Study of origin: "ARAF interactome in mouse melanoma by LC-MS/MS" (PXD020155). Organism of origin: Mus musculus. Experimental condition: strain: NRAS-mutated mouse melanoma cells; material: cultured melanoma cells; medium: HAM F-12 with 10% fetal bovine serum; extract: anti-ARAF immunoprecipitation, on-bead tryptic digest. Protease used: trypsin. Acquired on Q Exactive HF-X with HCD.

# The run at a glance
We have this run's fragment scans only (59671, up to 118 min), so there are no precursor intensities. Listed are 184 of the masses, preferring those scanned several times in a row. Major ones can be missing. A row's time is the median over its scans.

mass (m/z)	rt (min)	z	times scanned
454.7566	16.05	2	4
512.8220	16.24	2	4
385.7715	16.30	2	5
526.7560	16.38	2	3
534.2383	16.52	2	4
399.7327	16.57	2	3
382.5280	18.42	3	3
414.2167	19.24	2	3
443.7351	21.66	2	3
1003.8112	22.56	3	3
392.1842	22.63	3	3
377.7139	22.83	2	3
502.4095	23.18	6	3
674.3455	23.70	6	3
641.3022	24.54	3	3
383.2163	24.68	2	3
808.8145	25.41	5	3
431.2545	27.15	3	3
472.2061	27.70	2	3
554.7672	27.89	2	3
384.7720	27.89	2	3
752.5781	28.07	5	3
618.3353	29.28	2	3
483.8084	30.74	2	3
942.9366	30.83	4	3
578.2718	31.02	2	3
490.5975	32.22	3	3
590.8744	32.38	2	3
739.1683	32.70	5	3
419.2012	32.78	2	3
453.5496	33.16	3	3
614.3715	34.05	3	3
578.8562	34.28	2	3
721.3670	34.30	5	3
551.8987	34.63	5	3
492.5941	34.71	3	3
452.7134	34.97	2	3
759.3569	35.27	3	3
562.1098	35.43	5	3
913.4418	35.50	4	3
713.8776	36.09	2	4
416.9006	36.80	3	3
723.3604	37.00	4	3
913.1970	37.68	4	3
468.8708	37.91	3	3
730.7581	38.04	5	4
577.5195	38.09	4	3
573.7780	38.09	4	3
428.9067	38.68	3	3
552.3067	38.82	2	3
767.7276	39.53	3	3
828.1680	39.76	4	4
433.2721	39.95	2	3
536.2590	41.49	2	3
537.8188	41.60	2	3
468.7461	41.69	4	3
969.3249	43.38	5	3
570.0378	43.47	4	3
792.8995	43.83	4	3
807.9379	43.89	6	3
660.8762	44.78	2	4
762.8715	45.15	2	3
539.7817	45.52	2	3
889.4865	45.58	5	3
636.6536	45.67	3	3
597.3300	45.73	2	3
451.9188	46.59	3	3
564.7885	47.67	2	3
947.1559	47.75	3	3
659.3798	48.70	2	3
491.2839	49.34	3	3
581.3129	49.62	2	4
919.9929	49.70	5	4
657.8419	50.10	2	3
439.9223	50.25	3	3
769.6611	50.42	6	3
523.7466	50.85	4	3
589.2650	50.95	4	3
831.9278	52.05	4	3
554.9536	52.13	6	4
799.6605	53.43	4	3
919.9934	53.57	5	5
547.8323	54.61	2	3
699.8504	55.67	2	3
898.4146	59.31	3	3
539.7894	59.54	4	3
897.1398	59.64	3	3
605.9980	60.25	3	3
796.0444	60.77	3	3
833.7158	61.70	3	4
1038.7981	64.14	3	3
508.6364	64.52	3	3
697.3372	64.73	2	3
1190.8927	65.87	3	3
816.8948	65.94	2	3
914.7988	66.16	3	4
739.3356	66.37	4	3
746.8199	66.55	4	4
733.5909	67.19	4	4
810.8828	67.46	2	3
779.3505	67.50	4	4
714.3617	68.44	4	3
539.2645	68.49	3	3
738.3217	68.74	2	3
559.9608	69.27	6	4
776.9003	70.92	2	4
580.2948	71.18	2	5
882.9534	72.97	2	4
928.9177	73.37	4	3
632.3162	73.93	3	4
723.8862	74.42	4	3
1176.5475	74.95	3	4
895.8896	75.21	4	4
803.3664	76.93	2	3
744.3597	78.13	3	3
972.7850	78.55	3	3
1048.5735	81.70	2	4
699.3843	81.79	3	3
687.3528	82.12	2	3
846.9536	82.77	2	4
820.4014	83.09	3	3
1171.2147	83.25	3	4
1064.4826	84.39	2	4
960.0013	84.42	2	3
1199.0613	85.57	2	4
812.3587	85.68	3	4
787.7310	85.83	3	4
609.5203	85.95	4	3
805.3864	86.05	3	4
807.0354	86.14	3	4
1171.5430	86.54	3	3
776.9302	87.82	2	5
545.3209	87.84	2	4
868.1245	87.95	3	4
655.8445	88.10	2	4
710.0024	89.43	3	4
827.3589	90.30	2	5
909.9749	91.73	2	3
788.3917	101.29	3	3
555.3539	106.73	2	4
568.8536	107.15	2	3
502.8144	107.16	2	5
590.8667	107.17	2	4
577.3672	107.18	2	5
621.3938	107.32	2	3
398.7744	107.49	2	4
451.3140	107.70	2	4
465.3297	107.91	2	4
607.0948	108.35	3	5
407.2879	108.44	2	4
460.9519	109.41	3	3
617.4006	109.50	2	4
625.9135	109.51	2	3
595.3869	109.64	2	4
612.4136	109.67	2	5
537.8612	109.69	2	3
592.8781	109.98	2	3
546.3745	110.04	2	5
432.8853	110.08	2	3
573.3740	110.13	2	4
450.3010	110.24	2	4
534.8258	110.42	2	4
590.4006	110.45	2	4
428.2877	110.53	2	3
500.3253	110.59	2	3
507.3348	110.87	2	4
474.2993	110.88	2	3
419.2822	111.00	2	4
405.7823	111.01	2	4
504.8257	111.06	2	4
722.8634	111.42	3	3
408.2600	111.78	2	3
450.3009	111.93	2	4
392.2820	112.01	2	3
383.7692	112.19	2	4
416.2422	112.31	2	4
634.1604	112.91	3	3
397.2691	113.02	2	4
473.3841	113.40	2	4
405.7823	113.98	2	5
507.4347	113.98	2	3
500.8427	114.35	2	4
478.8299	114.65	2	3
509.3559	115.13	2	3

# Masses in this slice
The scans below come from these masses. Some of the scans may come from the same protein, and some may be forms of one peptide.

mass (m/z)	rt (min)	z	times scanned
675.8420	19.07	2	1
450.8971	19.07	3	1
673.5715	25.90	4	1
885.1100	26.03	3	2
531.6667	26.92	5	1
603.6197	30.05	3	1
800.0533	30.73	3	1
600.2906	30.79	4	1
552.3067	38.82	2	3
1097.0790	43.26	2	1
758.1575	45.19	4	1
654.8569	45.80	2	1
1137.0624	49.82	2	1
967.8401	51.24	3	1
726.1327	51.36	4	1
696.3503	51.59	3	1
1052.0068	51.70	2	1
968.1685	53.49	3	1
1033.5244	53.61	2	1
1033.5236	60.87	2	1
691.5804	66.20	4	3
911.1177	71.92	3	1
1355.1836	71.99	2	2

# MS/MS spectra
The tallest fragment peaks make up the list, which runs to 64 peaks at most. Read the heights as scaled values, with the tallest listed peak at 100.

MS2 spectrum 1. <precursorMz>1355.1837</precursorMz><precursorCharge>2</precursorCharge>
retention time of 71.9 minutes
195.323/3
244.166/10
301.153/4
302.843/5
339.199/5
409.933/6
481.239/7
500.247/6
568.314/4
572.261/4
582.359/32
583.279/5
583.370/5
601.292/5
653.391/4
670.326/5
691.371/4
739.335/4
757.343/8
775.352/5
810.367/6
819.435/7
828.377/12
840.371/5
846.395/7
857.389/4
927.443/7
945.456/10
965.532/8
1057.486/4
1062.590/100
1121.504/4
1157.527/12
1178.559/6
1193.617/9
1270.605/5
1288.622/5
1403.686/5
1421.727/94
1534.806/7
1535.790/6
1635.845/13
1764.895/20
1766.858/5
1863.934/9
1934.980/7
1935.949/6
Peak labels:
244.166	y2
301.153	b4
339.199	internal-PIQ
481.239	internal-PPQSA
500.247	b6
582.359	y5
583.279	b7-H2O
601.292	b7
653.391	y6
670.326	b8-H2O
757.343	b9-H2O
775.352	b9
828.377	b10-H2O
846.395	b10
927.443	b11-H2O
945.456	b11
965.532	y9
1057.486	b12-NH3
1062.590	y10
1157.527	b13-H2O
1193.617	y11
1270.605	b14-H2O
1288.622	b14
1421.727	y13
1534.806	y14
1635.845	y15
1764.895	y16
1863.934	y17
1934.980	y18
Ranked matches:
#1 AAASAQTSSAVETLPMMPPQSAPIQPK: 0.99
Source protein: Treacle protein (Tcof1, O08784)

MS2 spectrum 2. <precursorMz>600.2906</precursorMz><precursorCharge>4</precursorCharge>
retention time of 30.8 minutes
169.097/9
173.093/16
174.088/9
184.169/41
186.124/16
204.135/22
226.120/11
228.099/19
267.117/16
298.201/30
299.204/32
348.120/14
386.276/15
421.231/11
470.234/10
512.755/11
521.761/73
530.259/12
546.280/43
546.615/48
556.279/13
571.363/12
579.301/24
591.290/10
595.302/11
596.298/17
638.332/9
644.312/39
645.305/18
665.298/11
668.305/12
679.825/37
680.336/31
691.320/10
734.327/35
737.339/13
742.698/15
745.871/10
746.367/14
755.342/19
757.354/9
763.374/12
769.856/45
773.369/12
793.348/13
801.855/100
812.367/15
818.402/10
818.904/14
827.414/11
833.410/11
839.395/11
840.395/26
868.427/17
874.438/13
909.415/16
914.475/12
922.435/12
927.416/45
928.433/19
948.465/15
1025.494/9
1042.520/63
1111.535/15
Peak labels:
173.093	b2
186.124	y2-H2O
204.135	y2
512.755	y10-H2O++
521.761	y10++
530.259	y5
556.279	b11++
638.332	b6
644.312	y13++
668.305	internal-PRPDSN[Deamidated]
679.825	y14++
742.698	y22+++
773.369	y7
840.395	b8
868.427	b18-H2O++
874.438	y8
909.415	b9-H2O
927.416	b9
928.433	y9-NH3
1025.494	y10-NH3
1042.520	y10
1111.535	b11
Ranked matches:
#1 ATPRPDSN[Deamidated]SLASSAPATKDNPDGK: 0.85
Source protein: Treacle protein (Tcof1, O08784)

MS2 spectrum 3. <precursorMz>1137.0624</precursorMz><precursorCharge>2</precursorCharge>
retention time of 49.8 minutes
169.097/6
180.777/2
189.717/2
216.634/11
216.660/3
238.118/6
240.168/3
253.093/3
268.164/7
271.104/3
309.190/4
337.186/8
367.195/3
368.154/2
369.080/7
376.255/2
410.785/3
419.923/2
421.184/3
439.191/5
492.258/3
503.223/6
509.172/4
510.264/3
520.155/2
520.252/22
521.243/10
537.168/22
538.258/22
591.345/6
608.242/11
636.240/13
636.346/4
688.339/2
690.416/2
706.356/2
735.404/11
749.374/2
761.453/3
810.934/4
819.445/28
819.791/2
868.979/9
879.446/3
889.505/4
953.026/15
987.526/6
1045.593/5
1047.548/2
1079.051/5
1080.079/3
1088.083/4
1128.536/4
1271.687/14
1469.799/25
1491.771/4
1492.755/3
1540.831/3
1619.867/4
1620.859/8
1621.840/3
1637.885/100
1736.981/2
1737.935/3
Peak labels:
169.097	internal-PA
268.164	internal-PAV
271.104	b3-H3PO4
367.195	internal-PAPT
368.154	b4-H3PO4
369.080	b3
376.255	y3
439.191	b5-H3PO4
509.172	a5
537.168	b5
538.258	b6-H3PO4
591.345	y5
608.242	a6
636.240	b6
636.346	y12++
690.416	y6
706.356	b8-H3PO4
735.404	y14++
761.453	y7
810.934	y16-NH3++
819.445	y16++
868.979	y17++
889.505	y8
953.026	y19++
987.526	y20-H3PO4++
1045.593	y10
1088.083	prec-H3PO4++
1128.536	prec-NH3++
1271.687	y12
1469.799	y14
1540.831	y15
1619.867	y16-H2O
1620.859	y16-NH3
1637.885	y16
1736.981	y17
Ranked matches:
#1 NSS[Phospho]PAVPAPTPEGVQAVNTTKK: 0.95
Source protein: Treacle protein (Tcof1, O08784)

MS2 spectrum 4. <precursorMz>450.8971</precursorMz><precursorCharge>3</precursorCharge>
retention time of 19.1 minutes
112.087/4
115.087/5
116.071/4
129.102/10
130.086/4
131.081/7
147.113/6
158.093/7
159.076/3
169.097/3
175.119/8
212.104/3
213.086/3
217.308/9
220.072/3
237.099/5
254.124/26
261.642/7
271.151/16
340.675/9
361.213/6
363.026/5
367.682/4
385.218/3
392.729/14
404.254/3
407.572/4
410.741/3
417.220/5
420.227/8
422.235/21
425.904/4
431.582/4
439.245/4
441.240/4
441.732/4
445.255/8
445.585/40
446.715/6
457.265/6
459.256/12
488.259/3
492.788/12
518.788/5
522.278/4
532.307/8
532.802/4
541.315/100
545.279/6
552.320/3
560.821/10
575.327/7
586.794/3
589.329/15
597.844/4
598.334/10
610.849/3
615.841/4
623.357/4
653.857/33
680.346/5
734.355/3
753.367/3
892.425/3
Peak labels:
112.087	R-NH3 immonium
129.102	y1-H2O
130.086	y1-NH3
131.081	a2
147.113	y1
159.076	b2
340.675	b6++
441.240	y4-H2O
446.715	b8++
459.256	y4
680.346	b6
892.425	b8
Ranked matches:
#1 SAHRLDPDPSQK: 0.90
Source protein: Treacle protein (Tcof1, O08784)

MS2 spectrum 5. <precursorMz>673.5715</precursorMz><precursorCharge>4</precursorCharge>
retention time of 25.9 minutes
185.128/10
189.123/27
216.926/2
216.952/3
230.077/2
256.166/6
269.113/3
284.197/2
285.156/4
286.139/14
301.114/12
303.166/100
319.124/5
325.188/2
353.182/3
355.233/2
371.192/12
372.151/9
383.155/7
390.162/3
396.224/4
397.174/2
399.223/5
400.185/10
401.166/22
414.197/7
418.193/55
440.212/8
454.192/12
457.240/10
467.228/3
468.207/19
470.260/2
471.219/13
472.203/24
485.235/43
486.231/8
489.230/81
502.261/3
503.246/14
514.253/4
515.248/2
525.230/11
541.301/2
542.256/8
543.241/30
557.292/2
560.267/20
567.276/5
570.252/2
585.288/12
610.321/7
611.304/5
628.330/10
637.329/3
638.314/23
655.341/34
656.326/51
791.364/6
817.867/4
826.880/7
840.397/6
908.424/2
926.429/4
Peak labels:
525.230	y9-H2O++
638.314	b6
655.341	y6-NH3
791.364	y15++
817.867	y16-H2O++
826.880	y16++
840.397	y24+++
908.424	b9-H2O
926.429	b9
Ranked matches:
#1 ATPRPDSNSLASSAPATKDNPDGKQK plus a calcium ion in place of two protons (+37.947 Da), site not determined: 0.30
Source protein: Treacle protein (Tcof1, O08784), if the peptide is right

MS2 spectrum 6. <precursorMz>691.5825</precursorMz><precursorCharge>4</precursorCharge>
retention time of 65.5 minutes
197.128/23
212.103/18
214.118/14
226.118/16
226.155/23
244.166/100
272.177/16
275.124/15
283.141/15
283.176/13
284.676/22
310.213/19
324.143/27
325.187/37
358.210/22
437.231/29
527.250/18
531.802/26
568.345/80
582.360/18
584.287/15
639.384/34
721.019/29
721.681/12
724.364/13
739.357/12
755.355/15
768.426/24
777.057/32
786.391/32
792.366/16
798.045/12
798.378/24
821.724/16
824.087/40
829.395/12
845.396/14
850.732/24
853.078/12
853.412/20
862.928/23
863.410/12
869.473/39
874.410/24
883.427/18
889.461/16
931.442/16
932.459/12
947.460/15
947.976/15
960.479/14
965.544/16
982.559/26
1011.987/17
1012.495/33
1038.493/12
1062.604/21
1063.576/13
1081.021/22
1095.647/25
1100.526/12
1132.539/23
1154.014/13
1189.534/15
Peak labels:
214.118	b3
226.155	y2-H2O
244.166	y2
283.141	b4-H2O
531.802	y10++
582.360	y5
965.544	y9
1038.493	y19++
1062.604	y10
1132.539	y21++
Ranked matches:
#1 AAASAQTSSAVETLPM[Oxidation]MPPQSAPIQPK with a potassium ion in place of a proton (+37.956 Da); the site is not settled: 0.20
#2 AAASAQTSSAVETLPMM[Oxidation]PPQSAPIQPK plus a potassium ion in place of a proton (+37.956 Da), site not determined: 0.15
Source protein: Treacle protein (Tcof1, O08784), if the peptide is right

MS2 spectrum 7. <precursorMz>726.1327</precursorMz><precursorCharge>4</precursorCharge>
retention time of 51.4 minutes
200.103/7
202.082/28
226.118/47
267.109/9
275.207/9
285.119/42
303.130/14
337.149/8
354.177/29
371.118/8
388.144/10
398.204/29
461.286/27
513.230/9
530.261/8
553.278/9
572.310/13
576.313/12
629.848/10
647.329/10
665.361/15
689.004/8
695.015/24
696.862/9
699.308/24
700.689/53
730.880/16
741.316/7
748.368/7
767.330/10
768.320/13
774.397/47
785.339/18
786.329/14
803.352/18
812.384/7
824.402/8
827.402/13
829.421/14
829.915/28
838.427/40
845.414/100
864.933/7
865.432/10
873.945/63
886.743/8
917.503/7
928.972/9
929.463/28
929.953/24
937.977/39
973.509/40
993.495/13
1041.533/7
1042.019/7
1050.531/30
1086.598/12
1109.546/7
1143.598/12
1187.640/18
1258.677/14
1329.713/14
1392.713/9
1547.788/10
Peak labels:
647.329	b13++
696.862	b14++
917.503	y9
1143.598	y11
1392.713	b14
Ranked matches:
#1 SPPVSVNRNSSPAVPAPTPEGVQAVNTTK: 0.60
Source protein: Treacle protein (Tcof1, O08784), if the peptide is right

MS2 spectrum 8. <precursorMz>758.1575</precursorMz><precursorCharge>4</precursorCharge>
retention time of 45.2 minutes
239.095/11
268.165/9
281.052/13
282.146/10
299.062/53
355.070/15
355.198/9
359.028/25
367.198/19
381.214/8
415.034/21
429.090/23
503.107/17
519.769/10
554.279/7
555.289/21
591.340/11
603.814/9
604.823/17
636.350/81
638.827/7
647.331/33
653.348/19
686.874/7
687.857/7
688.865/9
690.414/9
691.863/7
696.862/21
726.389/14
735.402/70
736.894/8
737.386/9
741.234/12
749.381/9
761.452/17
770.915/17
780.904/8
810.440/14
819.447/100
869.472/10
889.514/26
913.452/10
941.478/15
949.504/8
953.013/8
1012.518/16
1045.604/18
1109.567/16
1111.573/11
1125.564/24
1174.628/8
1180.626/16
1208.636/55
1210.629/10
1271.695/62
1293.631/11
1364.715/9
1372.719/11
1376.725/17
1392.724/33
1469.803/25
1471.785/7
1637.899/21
Against scan 3, the neutral mass is about 756.49 Da heavier. The peaks in common include that scan's y10, y12, y12++, y14, y14++, y16, y16++ and y19++. Shifted by that mass: that scan's b3 to 1125.564 (b11 here), b5 to 1293.631 (b13 here), b6 to 1392.724 (b14 here).
Peak labels:
268.165	internal-PAV
282.146	b3
355.198	internal-SPAV
367.198	internal-PAPT
381.214	b4
519.769	b10++
554.279	b11-H2O++
591.340	y5
636.350	y12++
638.827	b13-NH3++
647.331	b13++
686.874	y13++
687.857	b14-H2O++
690.414	y6
696.862	b14++
726.389	y14-H2O++
735.402	y14++
761.452	y7
770.915	y15++
780.904	b16++
810.440	y16-H2O++
819.447	y16++
889.514	y8
953.013	y19++
1012.518	b21-H2O++
1045.604	y10
1125.564	b11
1174.628	y11
1271.695	y12
1293.631	b13
1372.719	y13
1392.724	b14
1469.803	y14
1471.785	y29++
1637.899	y16
Ranked matches:
#1 SPPVSVNRNSSPAVPAPTPEGVQAVNTTKK: 0.99
Source protein: Treacle protein (Tcof1, O08784)

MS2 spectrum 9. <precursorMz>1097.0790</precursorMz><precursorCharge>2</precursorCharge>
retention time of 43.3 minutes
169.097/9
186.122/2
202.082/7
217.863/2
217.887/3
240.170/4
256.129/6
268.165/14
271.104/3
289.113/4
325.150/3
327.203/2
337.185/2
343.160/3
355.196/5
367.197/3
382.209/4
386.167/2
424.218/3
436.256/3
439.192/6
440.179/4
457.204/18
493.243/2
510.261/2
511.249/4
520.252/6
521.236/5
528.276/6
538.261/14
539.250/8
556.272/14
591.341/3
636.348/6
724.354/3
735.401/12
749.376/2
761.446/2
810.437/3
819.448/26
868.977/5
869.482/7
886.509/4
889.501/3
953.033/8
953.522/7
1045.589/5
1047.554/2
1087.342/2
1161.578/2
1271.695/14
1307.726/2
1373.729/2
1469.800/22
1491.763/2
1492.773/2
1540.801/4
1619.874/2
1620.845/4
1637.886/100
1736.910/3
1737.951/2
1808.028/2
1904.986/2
Compared with scan 3, this peptide measures about 79.97 Da lighter. Recurring here: scan 3's y12, y12++, y14, y14++, y16, y16++, y17++ and y19++. Moved by the same mass: scan 3's b3 to 289.113, b5 to 457.204, b6 to 556.272.
Peak labels:
169.097	internal-PA
202.082	b2
256.129	internal-SPA
268.165	internal-PAV
271.104	b3-H2O
289.113	b3
343.160	internal-SSPA
355.196	internal-SPAV
367.197	internal-PAPT
386.167	b4
436.256	internal-PAVPA
439.192	b5-H2O
440.179	b5-NH3
457.204	b5
511.249	internal-PEGVQ
528.276	a6
538.261	b6-H2O
539.250	b6-NH3
556.272	b6
591.341	y5
636.348	y12++
724.354	b8
735.401	y14++
761.446	y7
810.437	y16-H2O++
819.448	y16++
868.977	y17++
869.482	y17++ isotope
889.501	y8
953.033	y19++
1045.589	y10
1271.695	y12
1469.800	y14
1619.874	y16-H2O
1620.845	y16-NH3
1637.886	y16
Ranked matches:
#1 NSSPAVPAPTPEGVQAVNTTKK: 0.99
Source protein: Treacle protein (Tcof1, O08784)

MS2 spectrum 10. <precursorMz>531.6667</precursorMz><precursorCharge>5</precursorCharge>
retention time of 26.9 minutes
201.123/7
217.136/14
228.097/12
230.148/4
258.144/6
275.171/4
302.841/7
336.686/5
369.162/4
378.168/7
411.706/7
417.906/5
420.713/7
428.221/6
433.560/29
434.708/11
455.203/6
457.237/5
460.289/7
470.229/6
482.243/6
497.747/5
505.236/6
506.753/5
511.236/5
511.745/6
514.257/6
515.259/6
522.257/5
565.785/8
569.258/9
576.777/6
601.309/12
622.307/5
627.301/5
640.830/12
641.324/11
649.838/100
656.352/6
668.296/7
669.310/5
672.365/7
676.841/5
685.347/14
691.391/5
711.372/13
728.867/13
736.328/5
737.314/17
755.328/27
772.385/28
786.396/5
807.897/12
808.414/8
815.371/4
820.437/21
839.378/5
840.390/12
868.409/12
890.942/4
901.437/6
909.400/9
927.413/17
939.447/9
Against scan 2, this peptide measures about 256.16 Da heavier. The peaks in common include scan 2's b8 and b9. Moved by the same mass, divided by the ion's charge: scan 2's y2 to 460.289 (y4 here), y10++ to 649.838 (y12++ here), y13++ to 772.385 (y15++ here), y14++ to 807.897 (y16++ here).
Peak labels:
201.123	internal-SL
230.148	internal-TK
258.144	y2-NH3
275.171	y2
336.686	y6++
433.560	y12+++
455.203	b9-H2O++
457.237	y13+++
460.289	y4
506.753	y9-NH3++
511.745	b10-H2O++
515.259	y15+++
565.785	y10++
601.309	y11++
640.830	y12-H2O++
641.324	y12-NH3++
649.838	y12++
668.296	internal-PRPDSN[Deamidated]
672.365	y6
676.841	y13-NH3++
685.347	y13++
728.867	y14++
772.385	y15++
786.396	y7
807.897	y16++
840.390	b8
901.437	y8
909.400	b9-H2O
927.413	b9
Ranked matches:
#1 ATPRPDSN[Deamidated]SLASSAPATKDNPDGKQK: 0.90
Source protein: Treacle protein (Tcof1, O08784)

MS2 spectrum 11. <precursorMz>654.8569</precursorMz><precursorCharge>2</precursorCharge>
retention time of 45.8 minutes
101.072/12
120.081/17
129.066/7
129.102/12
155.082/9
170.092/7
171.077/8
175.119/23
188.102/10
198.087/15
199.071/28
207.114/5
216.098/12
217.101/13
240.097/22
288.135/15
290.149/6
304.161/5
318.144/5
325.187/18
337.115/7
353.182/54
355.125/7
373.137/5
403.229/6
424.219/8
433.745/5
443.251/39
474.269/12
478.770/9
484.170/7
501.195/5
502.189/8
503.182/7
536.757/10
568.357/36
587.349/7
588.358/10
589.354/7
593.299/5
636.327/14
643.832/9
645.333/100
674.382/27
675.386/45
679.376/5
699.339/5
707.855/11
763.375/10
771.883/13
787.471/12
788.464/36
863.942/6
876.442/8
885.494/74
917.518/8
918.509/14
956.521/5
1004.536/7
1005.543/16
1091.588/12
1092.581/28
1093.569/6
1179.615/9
Peak labels:
101.072	Q immonium
175.119	y1
240.097	b2
318.144	internal-PGY
325.187	a3
353.182	b3
424.219	b4
443.251	y8++
478.770	y9++
568.357	y5
885.494	y8
Ranked matches:
#1 [Gln->pyro-Glu]-QQLAPGYPKAPR: 0.90
Source protein: Treacle protein (Tcof1, O08784)
Further peaks fit a co-eluting peptide: QSSSEISLAVER, charge 2, m/z 653.34; its peaks: b2 216.098, y2 304.161, y3 403.229, y4 474.269, y5 587.349, y6 674.382, y7 787.471

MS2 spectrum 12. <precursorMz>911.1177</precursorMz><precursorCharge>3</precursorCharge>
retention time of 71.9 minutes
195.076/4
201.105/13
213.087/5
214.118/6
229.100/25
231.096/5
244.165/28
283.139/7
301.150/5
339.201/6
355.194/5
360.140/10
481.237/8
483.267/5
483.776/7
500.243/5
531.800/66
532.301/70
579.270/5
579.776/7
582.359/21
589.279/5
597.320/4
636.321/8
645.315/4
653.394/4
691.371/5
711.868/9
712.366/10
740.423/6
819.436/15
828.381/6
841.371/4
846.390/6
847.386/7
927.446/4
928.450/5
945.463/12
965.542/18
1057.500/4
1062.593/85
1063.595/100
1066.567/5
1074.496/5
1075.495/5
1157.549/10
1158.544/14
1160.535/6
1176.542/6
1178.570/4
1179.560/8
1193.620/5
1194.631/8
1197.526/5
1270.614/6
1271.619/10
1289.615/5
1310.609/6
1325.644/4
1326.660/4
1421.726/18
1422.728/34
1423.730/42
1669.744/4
Against scan 1, the neutral mass is about 21.98 Da heavier. Shared peaks include scan 1's b11, y2, y5, y6, y9, y10, y11 and y13. Moved by the same mass: that scan's b14 to 1310.609.
Peak labels:
201.105	internal-PM-CO
214.118	b3
229.100	internal-PM
244.165	y2
283.139	b4-H2O
301.150	b4
339.201	internal-PIQ
355.194	y3-NH3
360.140	internal-PMM
481.237	internal-PPQSA
483.267	y9++
500.243	b6
531.800	y10++
532.301	y10++ isotope
582.359	y5
597.320	y11++
653.394	y6
740.423	y7
828.381	b10-H2O
846.390	b10
927.446	b11-H2O
928.450	b11-NH3
945.463	b11
965.542	y9
1057.500	y20-NH3++
1062.593	y10
1063.595	y10 isotope
1193.620	y11
1197.526	b13
1310.609	b14
1421.726	y13
1669.744	b17
Ranked matches:
#1 AAASAQTSSAVETLPMMPPQSAPIQPK and a sodium ion in place of a proton (+21.982 Da), position not fixed by the fragments: 0.90
Source protein: Treacle protein (Tcof1, O08784)

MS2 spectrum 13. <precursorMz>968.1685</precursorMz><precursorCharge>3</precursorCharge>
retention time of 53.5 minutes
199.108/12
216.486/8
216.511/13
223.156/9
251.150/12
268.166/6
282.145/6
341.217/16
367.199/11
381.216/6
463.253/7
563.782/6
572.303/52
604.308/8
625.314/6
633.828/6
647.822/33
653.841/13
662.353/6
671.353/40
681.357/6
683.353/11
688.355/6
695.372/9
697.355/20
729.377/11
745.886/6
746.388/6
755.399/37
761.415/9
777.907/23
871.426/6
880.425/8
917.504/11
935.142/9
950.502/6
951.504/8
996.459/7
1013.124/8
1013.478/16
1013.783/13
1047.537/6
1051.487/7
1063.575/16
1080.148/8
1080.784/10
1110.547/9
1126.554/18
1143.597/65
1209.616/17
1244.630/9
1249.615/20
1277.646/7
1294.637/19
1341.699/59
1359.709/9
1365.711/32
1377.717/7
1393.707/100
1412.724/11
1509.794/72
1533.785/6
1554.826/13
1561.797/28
Peak labels:
199.108	internal-PT
268.166	internal-PAV
282.145	b3
367.199	internal-PAPT
381.216	b4
463.253	y4
563.782	b11++
572.303	y11++
647.822	b13++
662.353	y13-H2O++
671.353	y13++
681.357	b7
688.355	b14-H2O++
697.355	b14++
745.886	b15++
746.388	y15-H2O++
755.399	y15++
761.415	y7
917.504	y9
1126.554	b11
1143.597	y11
1209.616	y24-NH3++
1277.646	b26++
1294.637	b13
1341.699	y13
1359.709	y27++
1365.711	a14
1393.707	b14
1412.724	y14
1509.794	y15
1561.797	b16
Ranked matches:
#1 SPPVSVNRN[Deamidated]SSPAVPAPTPEGVQAVNTTK: 0.55
#2 SPPVSVN[Deamidated]RNSSPAVPAPTPEGVQAVNTTK: 0.25
Source protein: Treacle protein (Tcof1, O08784), if the peptide is right

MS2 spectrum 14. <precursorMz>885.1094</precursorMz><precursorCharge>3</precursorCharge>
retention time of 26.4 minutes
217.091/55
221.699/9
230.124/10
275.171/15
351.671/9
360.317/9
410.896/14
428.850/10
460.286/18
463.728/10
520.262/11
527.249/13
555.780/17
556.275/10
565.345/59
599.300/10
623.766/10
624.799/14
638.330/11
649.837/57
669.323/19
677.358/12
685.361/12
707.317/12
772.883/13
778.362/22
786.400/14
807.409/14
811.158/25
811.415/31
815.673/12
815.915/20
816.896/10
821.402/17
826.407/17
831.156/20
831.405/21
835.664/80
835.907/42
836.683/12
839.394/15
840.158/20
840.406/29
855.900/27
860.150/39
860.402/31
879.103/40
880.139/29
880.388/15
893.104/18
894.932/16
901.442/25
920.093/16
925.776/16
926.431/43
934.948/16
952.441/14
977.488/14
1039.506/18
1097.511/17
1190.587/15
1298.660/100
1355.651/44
Relative to scan 10, this peptide measures about 0.99 Da lighter. Recurring here: that scan's y2, y4, y7, y8, y12++ and y13++. Shifted by that mass: that scan's b8 to 839.394, b9 to 926.431.
Peak labels:
275.171	y2
460.286	y4
463.728	b9++
520.262	b10++
555.780	b11++
599.300	b12++
638.330	b6
649.837	y12++
669.323	b14-H2O++
685.361	y13++
786.400	y7
821.402	b8-H2O
839.394	b8
879.103	prec-H2O+++
901.442	y8
926.431	b9
1039.506	b10
1097.511	b22++
1298.660	y12
1355.651	b14
Ranked matches:
#1 ATPRPDSNSLASSAPATKDNPDGKQK: 0.90
Source protein: Treacle protein (Tcof1, O08784)

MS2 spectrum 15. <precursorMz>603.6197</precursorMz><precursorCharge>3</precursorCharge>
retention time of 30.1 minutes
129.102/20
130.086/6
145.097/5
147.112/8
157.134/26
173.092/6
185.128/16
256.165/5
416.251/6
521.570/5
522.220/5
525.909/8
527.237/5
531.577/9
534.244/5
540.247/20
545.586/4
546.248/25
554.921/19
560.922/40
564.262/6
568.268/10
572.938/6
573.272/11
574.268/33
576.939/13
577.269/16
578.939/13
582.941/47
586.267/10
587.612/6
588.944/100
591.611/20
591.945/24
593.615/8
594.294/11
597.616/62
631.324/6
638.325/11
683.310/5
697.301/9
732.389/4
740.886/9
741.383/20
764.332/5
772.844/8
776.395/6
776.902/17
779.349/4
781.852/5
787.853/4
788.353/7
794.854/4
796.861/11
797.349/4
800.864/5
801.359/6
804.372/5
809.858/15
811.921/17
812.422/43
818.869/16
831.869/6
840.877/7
Peak labels: -
Ranked matches: unassigned

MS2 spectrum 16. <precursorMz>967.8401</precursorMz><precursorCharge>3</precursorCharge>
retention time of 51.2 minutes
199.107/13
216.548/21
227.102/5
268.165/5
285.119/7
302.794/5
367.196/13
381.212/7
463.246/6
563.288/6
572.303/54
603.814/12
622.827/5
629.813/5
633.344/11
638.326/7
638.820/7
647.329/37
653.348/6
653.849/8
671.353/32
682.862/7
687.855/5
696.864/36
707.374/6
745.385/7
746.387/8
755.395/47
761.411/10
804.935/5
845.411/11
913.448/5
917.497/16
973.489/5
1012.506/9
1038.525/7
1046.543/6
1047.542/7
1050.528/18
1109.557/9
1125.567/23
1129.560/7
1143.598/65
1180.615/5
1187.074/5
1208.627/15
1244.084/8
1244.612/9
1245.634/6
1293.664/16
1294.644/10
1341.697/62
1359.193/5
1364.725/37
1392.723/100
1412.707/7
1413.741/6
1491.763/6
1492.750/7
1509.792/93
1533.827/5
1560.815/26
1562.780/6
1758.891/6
Against scan 8, this peptide measures about 128.10 Da lighter. The peaks in common include scan 8's b4, b11, b13++, b14 and b14++. Shifted by that mass: scan 8's y5 to 463.246 (y4 here), y7 to 633.344 (y6 here), y8 to 761.411 (y7 here), y10 to 917.497 (y9 here), y11 to 1046.543 (y10 here).
Peak labels:
199.107	internal-PT
227.102	internal-PE
268.165	internal-PAV
367.196	internal-PAPT
381.212	b4
463.246	y4
563.288	b11++
572.303	y11++
622.827	y12++
633.344	y6
638.326	b13-H2O++
638.820	b13-NH3++
647.329	b13++
671.353	y13++
687.855	b14-H2O++
696.864	b14++
745.385	b15++
746.387	y15-H2O++
755.395	y15++
761.411	y7
804.935	y16++
917.497	y9
1012.506	b21-H2O++
1038.525	b10
1046.543	y10
1047.542	y10 isotope
1125.567	b11
1143.598	y11
1208.627	y24-H2O++
1293.664	b13
1341.697	y13
1359.193	y27++
1364.725	a14
1392.723	b14
1491.763	y15-H2O
1492.750	y15-NH3
1509.792	y15
1560.815	b16
1758.891	b18
Ranked matches:
#1 SPPVSVNRNSSPAVPAPTPEGVQAVNTTK: 0.99
Source protein: Treacle protein (Tcof1, O08784)

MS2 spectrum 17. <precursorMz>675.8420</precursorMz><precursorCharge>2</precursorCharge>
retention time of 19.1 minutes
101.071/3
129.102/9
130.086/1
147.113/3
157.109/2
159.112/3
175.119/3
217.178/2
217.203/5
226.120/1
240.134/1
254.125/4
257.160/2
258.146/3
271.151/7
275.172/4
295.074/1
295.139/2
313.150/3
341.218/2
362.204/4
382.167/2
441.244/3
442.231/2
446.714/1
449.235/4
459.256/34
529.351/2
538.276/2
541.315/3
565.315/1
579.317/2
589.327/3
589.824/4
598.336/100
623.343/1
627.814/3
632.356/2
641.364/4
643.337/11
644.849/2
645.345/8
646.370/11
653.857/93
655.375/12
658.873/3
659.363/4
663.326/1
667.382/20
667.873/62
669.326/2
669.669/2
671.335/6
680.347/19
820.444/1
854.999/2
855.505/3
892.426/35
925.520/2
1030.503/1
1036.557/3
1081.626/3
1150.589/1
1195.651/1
The same neutral mass as scan 4, in a different charge state and at about the same time. Recurring here: that scan's b6, b8, b8++, y1 and y4.
Peak labels:
101.071	Q immonium
129.102	y1-H2O
130.086	y1-NH3
147.113	y1
257.160	y2-H2O
258.146	y2-NH3
275.172	y2
295.139	internal-PSQ-H2O
313.150	internal-PSQ
362.204	y3
441.244	y4-H2O
442.231	y4-NH3
446.714	b8++
459.256	y4
565.315	b5
663.326	b6-NH3
671.335	y6
680.347	b6
892.426	b8
Ranked matches:
#1 SAHRLDPDPSQK: 0.99
Source protein: Treacle protein (Tcof1, O08784)

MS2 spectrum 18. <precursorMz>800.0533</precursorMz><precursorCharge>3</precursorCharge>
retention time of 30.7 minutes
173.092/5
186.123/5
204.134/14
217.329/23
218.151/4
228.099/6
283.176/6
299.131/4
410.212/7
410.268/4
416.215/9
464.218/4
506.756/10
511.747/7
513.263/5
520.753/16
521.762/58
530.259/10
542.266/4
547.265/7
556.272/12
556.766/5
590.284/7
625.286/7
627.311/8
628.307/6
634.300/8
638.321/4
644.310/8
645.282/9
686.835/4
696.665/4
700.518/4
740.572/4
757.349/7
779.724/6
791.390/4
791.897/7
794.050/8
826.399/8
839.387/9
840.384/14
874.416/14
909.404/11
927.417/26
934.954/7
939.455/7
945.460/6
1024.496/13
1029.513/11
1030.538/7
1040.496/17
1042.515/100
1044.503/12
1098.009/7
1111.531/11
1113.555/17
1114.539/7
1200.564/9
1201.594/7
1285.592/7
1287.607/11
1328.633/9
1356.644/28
The same neutral mass as scan 2, at another charge and at about the same time. Shared peaks include that scan's b9, b11, b11++, y2, y5, y10, y10++ and y13++.
Peak labels:
173.092	b2
186.123	y2-H2O
204.134	y2
416.215	y4
464.218	b9++
511.747	b10-H2O++
513.263	internal-PATKD
520.753	b10++
521.762	y10++
530.259	y5
547.265	b11-H2O++
556.272	b11++
627.311	internal-PATKDN
634.300	b13-H2O++
638.321	b6
644.310	y13++
645.282	y6
794.050	prec-H2O+++
840.384	b8
874.416	y8
909.404	b9-H2O
927.417	b9
934.954	b19++
945.460	y9
1024.496	y10-H2O
1040.496	b10
1042.515	y10
1098.009	b22++
1111.531	b11
1113.555	y11
1200.564	y12
1285.592	b13
1287.607	y13
1328.633	a14
1356.644	b14
Ranked matches:
#1 ATPRPDSN[Deamidated]SLASSAPATKDNPDGK: 0.95
Source protein: Treacle protein (Tcof1, O08784)

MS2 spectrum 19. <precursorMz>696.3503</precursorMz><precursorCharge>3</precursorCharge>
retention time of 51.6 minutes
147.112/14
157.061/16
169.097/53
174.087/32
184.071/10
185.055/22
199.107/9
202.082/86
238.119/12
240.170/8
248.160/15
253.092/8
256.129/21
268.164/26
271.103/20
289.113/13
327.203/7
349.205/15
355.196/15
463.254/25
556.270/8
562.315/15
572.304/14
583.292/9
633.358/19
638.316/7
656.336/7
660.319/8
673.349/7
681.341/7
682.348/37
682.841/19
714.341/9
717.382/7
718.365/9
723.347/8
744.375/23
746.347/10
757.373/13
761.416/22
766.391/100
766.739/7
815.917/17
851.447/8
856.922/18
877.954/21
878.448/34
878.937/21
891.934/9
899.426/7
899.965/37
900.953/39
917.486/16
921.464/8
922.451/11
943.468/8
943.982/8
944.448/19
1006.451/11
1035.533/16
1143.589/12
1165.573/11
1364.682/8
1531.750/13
Compared with scan 9, this peptide measures about 106.11 Da lighter. The peaks in common include that scan's b2, b3 and b6. Moved by the same mass, divided by the ion's charge: scan 9's y12 to 1165.573 (y11 here), y12++ to 583.292 (y11++ here), y14++ to 682.348 (y13++ here), y16 to 1531.750 (y15 here), y16++ to 766.391 (y15++ here).
Peak labels:
147.112	y1
169.097	internal-PA
174.087	a2
184.071	b2-H2O
185.055	b2-NH3
199.107	internal-PT
202.082	b2
238.119	internal-SPA-H2O
248.160	y2
256.129	internal-SPA
268.164	internal-PAV
271.103	b3-H2O
289.113	b3
349.205	y3
355.196	internal-SPAV
463.254	y4
556.270	b6
562.315	y5
583.292	y11++
633.358	y6
673.349	y13-H2O++
682.348	y13++
744.375	y7-NH3
757.373	y15-H2O++
761.416	y7
766.391	y15++
815.917	y16++
851.447	y17++
899.965	y18++
922.451	b10
943.468	y19++
1165.573	y11
1531.750	y15
Ranked matches:
#1 NSSPAVPAPTPEGVQAVNTTK with a sodium ion in place of a proton (+21.982 Da); the site is not settled: 0.90
Source protein: Treacle protein (Tcof1, O08784)

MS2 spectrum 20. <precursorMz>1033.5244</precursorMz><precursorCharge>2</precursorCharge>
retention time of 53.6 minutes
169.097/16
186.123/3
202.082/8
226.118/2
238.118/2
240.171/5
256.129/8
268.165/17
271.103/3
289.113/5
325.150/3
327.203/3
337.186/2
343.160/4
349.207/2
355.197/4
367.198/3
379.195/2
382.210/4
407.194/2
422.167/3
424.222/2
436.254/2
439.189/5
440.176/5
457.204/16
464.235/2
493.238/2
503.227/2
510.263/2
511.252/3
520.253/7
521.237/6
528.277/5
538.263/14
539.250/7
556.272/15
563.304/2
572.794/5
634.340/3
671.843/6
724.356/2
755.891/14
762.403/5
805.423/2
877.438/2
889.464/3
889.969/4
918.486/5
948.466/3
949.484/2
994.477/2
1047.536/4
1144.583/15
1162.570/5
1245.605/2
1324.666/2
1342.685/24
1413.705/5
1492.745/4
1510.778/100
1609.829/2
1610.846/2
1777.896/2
Compared with scan 19, the neutral mass is about 20.99 Da lighter. The peaks in common include scan 19's b2, b3, b6 and y3. Shifted by that mass, divided by the ion's charge: that scan's y11 to 1144.583, y11++ to 572.794, y13++ to 671.843, y15 to 1510.778, y15++ to 755.891.
Peak labels:
169.097	internal-PA
202.082	b2
238.118	internal-SPA-H2O
256.129	internal-SPA
268.165	internal-PAV
271.103	b3-H2O
289.113	b3
343.160	internal-SSPA
349.207	y3
355.197	internal-SPAV
367.198	internal-PAPT
436.254	internal-PAVPA
439.189	b5-H2O
440.176	b5-NH3
457.204	b5
464.235	y4
511.252	internal-PEGVQ
528.277	a6
538.263	b6-H2O
539.250	b6-NH3
556.272	b6
563.304	y5
572.794	y11++
634.340	y6
671.843	y13++
724.356	b8
755.891	y15++
762.403	y7
805.423	y16++
889.464	y18++
889.969	y18++ isotope
918.486	y9
1047.536	y10
1144.583	y11
1324.666	y13-H2O
1342.685	y13
1413.705	y14
1492.745	y15-H2O
1510.778	y15
1609.829	y16
1610.846	y16 isotope
Ranked matches:
#1 NSSPAVPAPTPEGVQAVN[Deamidated]TTK: 0.99
Source protein: Treacle protein (Tcof1, O08784)

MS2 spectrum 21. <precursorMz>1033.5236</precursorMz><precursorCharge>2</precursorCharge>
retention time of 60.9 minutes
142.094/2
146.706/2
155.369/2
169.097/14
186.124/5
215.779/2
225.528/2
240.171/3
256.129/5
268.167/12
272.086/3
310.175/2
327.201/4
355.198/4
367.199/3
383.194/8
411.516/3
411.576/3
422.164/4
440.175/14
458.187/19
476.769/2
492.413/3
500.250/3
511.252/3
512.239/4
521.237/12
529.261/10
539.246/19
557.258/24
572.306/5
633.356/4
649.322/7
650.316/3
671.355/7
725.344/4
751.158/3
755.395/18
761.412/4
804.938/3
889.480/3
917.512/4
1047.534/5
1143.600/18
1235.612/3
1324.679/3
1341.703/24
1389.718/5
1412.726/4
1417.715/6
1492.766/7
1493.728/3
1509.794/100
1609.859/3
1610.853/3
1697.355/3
Against scan 16, this peptide measures about 835.47 Da lighter. Shared peaks include scan 16's y9, y11, y11++, y13, y13++, y15, y15++ and y16++. Shifted by that mass: scan 16's b13 to 458.187 (b5 here), b14 to 557.258 (b6 here), b16 to 725.344 (b8 here).
Peak labels:
169.097	internal-PA
256.129	internal-SPA
268.167	internal-PAV
272.086	b3-H2O
355.198	internal-SPAV
367.199	internal-PAPT
383.194	internal-PEGV
440.175	b5-H2O
458.187	b5
511.252	internal-PEGVQ
529.261	a6
539.246	b6-H2O
557.258	b6
572.306	y11++
633.356	y6
671.355	y13++
725.344	b8
755.395	y15++
761.412	y7
804.938	y16++
917.512	y9
1143.600	y11
1324.679	y13-NH3
1341.703	y13
1412.726	y14
1492.766	y15-NH3
1509.794	y15
Ranked matches:
#1 N[Deamidated]SSPAVPAPTPEGVQAVNTTK: 0.85
Source protein: Treacle protein (Tcof1, O08784)

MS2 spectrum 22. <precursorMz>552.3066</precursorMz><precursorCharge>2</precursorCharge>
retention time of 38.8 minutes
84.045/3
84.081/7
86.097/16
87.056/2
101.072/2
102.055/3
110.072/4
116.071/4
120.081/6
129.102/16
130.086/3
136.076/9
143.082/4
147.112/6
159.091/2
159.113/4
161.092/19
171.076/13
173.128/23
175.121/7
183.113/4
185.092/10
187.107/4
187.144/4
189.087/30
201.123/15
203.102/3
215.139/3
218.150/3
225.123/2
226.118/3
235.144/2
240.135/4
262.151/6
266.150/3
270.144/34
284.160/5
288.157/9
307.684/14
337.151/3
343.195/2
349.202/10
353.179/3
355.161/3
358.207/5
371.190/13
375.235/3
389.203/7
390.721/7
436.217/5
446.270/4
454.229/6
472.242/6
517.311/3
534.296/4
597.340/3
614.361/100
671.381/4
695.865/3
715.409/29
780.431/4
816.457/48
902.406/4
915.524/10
Peak labels:
86.097	L/I immonium
143.082	internal-AA
159.113	internal-SV-CO
161.092	a2
171.076	b2-H2O
173.128	internal-VT-CO
175.121	y1
183.113	internal-VT-H2O
185.092	internal-TT-H2O
187.107	internal-SV
189.087	b2
201.123	internal-VT
203.102	internal-TT
240.135	internal-PAA
262.151	y2
270.144	b3-H2O
288.157	b3
307.684	y6++
343.195	internal-AALS
349.202	y7-H2O++
358.207	y7++
371.190	b4-H2O
375.235	y3
389.203	b4
446.270	y4
472.242	b5-H2O
517.311	y5
597.340	y6-NH3
614.361	y6
715.409	y7
816.457	y8
915.524	y9
Ranked matches:
#1 TSVTTPAALSR: 0.99
Source protein: Treacle protein (Tcof1, O08784)

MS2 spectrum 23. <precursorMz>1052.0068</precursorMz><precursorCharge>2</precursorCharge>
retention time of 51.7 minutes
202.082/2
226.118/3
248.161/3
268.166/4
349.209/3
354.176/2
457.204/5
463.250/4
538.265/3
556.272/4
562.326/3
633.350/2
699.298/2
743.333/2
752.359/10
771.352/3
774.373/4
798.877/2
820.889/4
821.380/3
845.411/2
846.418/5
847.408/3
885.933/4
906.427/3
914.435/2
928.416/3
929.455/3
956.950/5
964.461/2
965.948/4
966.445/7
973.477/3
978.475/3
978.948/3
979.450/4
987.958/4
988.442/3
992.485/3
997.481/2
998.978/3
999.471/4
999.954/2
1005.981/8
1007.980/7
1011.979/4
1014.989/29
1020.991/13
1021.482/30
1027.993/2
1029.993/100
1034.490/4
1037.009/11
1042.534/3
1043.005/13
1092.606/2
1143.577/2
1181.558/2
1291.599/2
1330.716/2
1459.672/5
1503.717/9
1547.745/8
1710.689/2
Peak labels:
202.082	b2
248.161	y2
349.209	y3
457.204	b5
463.250	y4
538.265	b6-H2O
556.272	b6
562.326	y5
633.350	y6
774.373	y15++
1043.005	prec-H2O++
1181.558	y11
1547.745	y15
Ranked matches:
#1 NSSPAVPAPTPEGVQAVNTTK and a calcium ion in place of two protons (+37.947 Da), position not fixed by the fragments: 0.40
Source protein: Treacle protein (Tcof1, O08784), if the peptide is right

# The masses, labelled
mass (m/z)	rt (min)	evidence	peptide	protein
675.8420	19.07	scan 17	SAHRLDPDPSQK	Tcof1
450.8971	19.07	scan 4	SAHRLDPDPSQK	Tcof1
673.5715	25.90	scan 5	ATPRPDSNSLASSAPATKDNPDGKQK plus a calcium ion in place of two protons (+37.947 Da), site not determined (only a guess)	Tcof1, if the peptide is right
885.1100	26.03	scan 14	ATPRPDSNSLASSAPATKDNPDGKQK	Tcof1
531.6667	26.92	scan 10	ATPRPDSN[Deamidated]SLASSAPATKDNPDGKQK	Tcof1
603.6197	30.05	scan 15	unknown	-
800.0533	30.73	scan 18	ATPRPDSN[Deamidated]SLASSAPATKDNPDGK	Tcof1
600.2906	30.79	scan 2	ATPRPDSN[Deamidated]SLASSAPATKDNPDGK	Tcof1
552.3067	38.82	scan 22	TSVTTPAALSR	Tcof1
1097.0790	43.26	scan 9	NSSPAVPAPTPEGVQAVNTTKK	Tcof1
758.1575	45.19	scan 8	SPPVSVNRNSSPAVPAPTPEGVQAVNTTKK	Tcof1
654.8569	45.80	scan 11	[Gln->pyro-Glu]-QQLAPGYPKAPR	Tcof1
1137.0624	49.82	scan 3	NSS[Phospho]PAVPAPTPEGVQAVNTTKK	Tcof1
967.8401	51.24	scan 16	SPPVSVNRNSSPAVPAPTPEGVQAVNTTK	Tcof1
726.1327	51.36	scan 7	SPPVSVNRNSSPAVPAPTPEGVQAVNTTK (uncertain)	Tcof1, if the peptide is right
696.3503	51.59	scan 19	NSSPAVPAPTPEGVQAVNTTK, carrying a sodium ion in place of a proton (+21.982 Da) at an undetermined site	Tcof1
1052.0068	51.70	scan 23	NSSPAVPAPTPEGVQAVNTTK and a calcium ion in place of two protons (+37.947 Da), position not fixed by the fragments (only a guess)	Tcof1, if the peptide is right
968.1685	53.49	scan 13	SPPVSVNRN[Deamidated]SSPAVPAPTPEGVQAVNTTK (uncertain)	Tcof1, if the peptide is right
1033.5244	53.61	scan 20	NSSPAVPAPTPEGVQAVN[Deamidated]TTK	Tcof1
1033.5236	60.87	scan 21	N[Deamidated]SSPAVPAPTPEGVQAVNTTK	Tcof1
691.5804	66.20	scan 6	AAASAQTSSAVETLPM[Oxidation]MPPQSAPIQPK + a potassium ion in place of a proton (+37.956 Da) (site open) (only a guess)	Tcof1, if the peptide is right
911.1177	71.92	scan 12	AAASAQTSSAVETLPMMPPQSAPIQPK plus a sodium ion in place of a proton (+21.982 Da), site not determined	Tcof1
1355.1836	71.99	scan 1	AAASAQTSSAVETLPMMPPQSAPIQPK	Tcof1

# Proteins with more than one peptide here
- Scans 1, 2, 3, 4, 8, 9, 10, 11, 12, 14, 16, 17, 18, 19, 20, 21 and 22: 10 peptides of Treacle protein (Tcof1, O08784). These scans cover residues 843-872, 905-915, 937-963, 977-988, 1012-1023 and 1065-1090 of its 1320 residues. Scans 5, 6, 7, 13 and 23 may belong here too.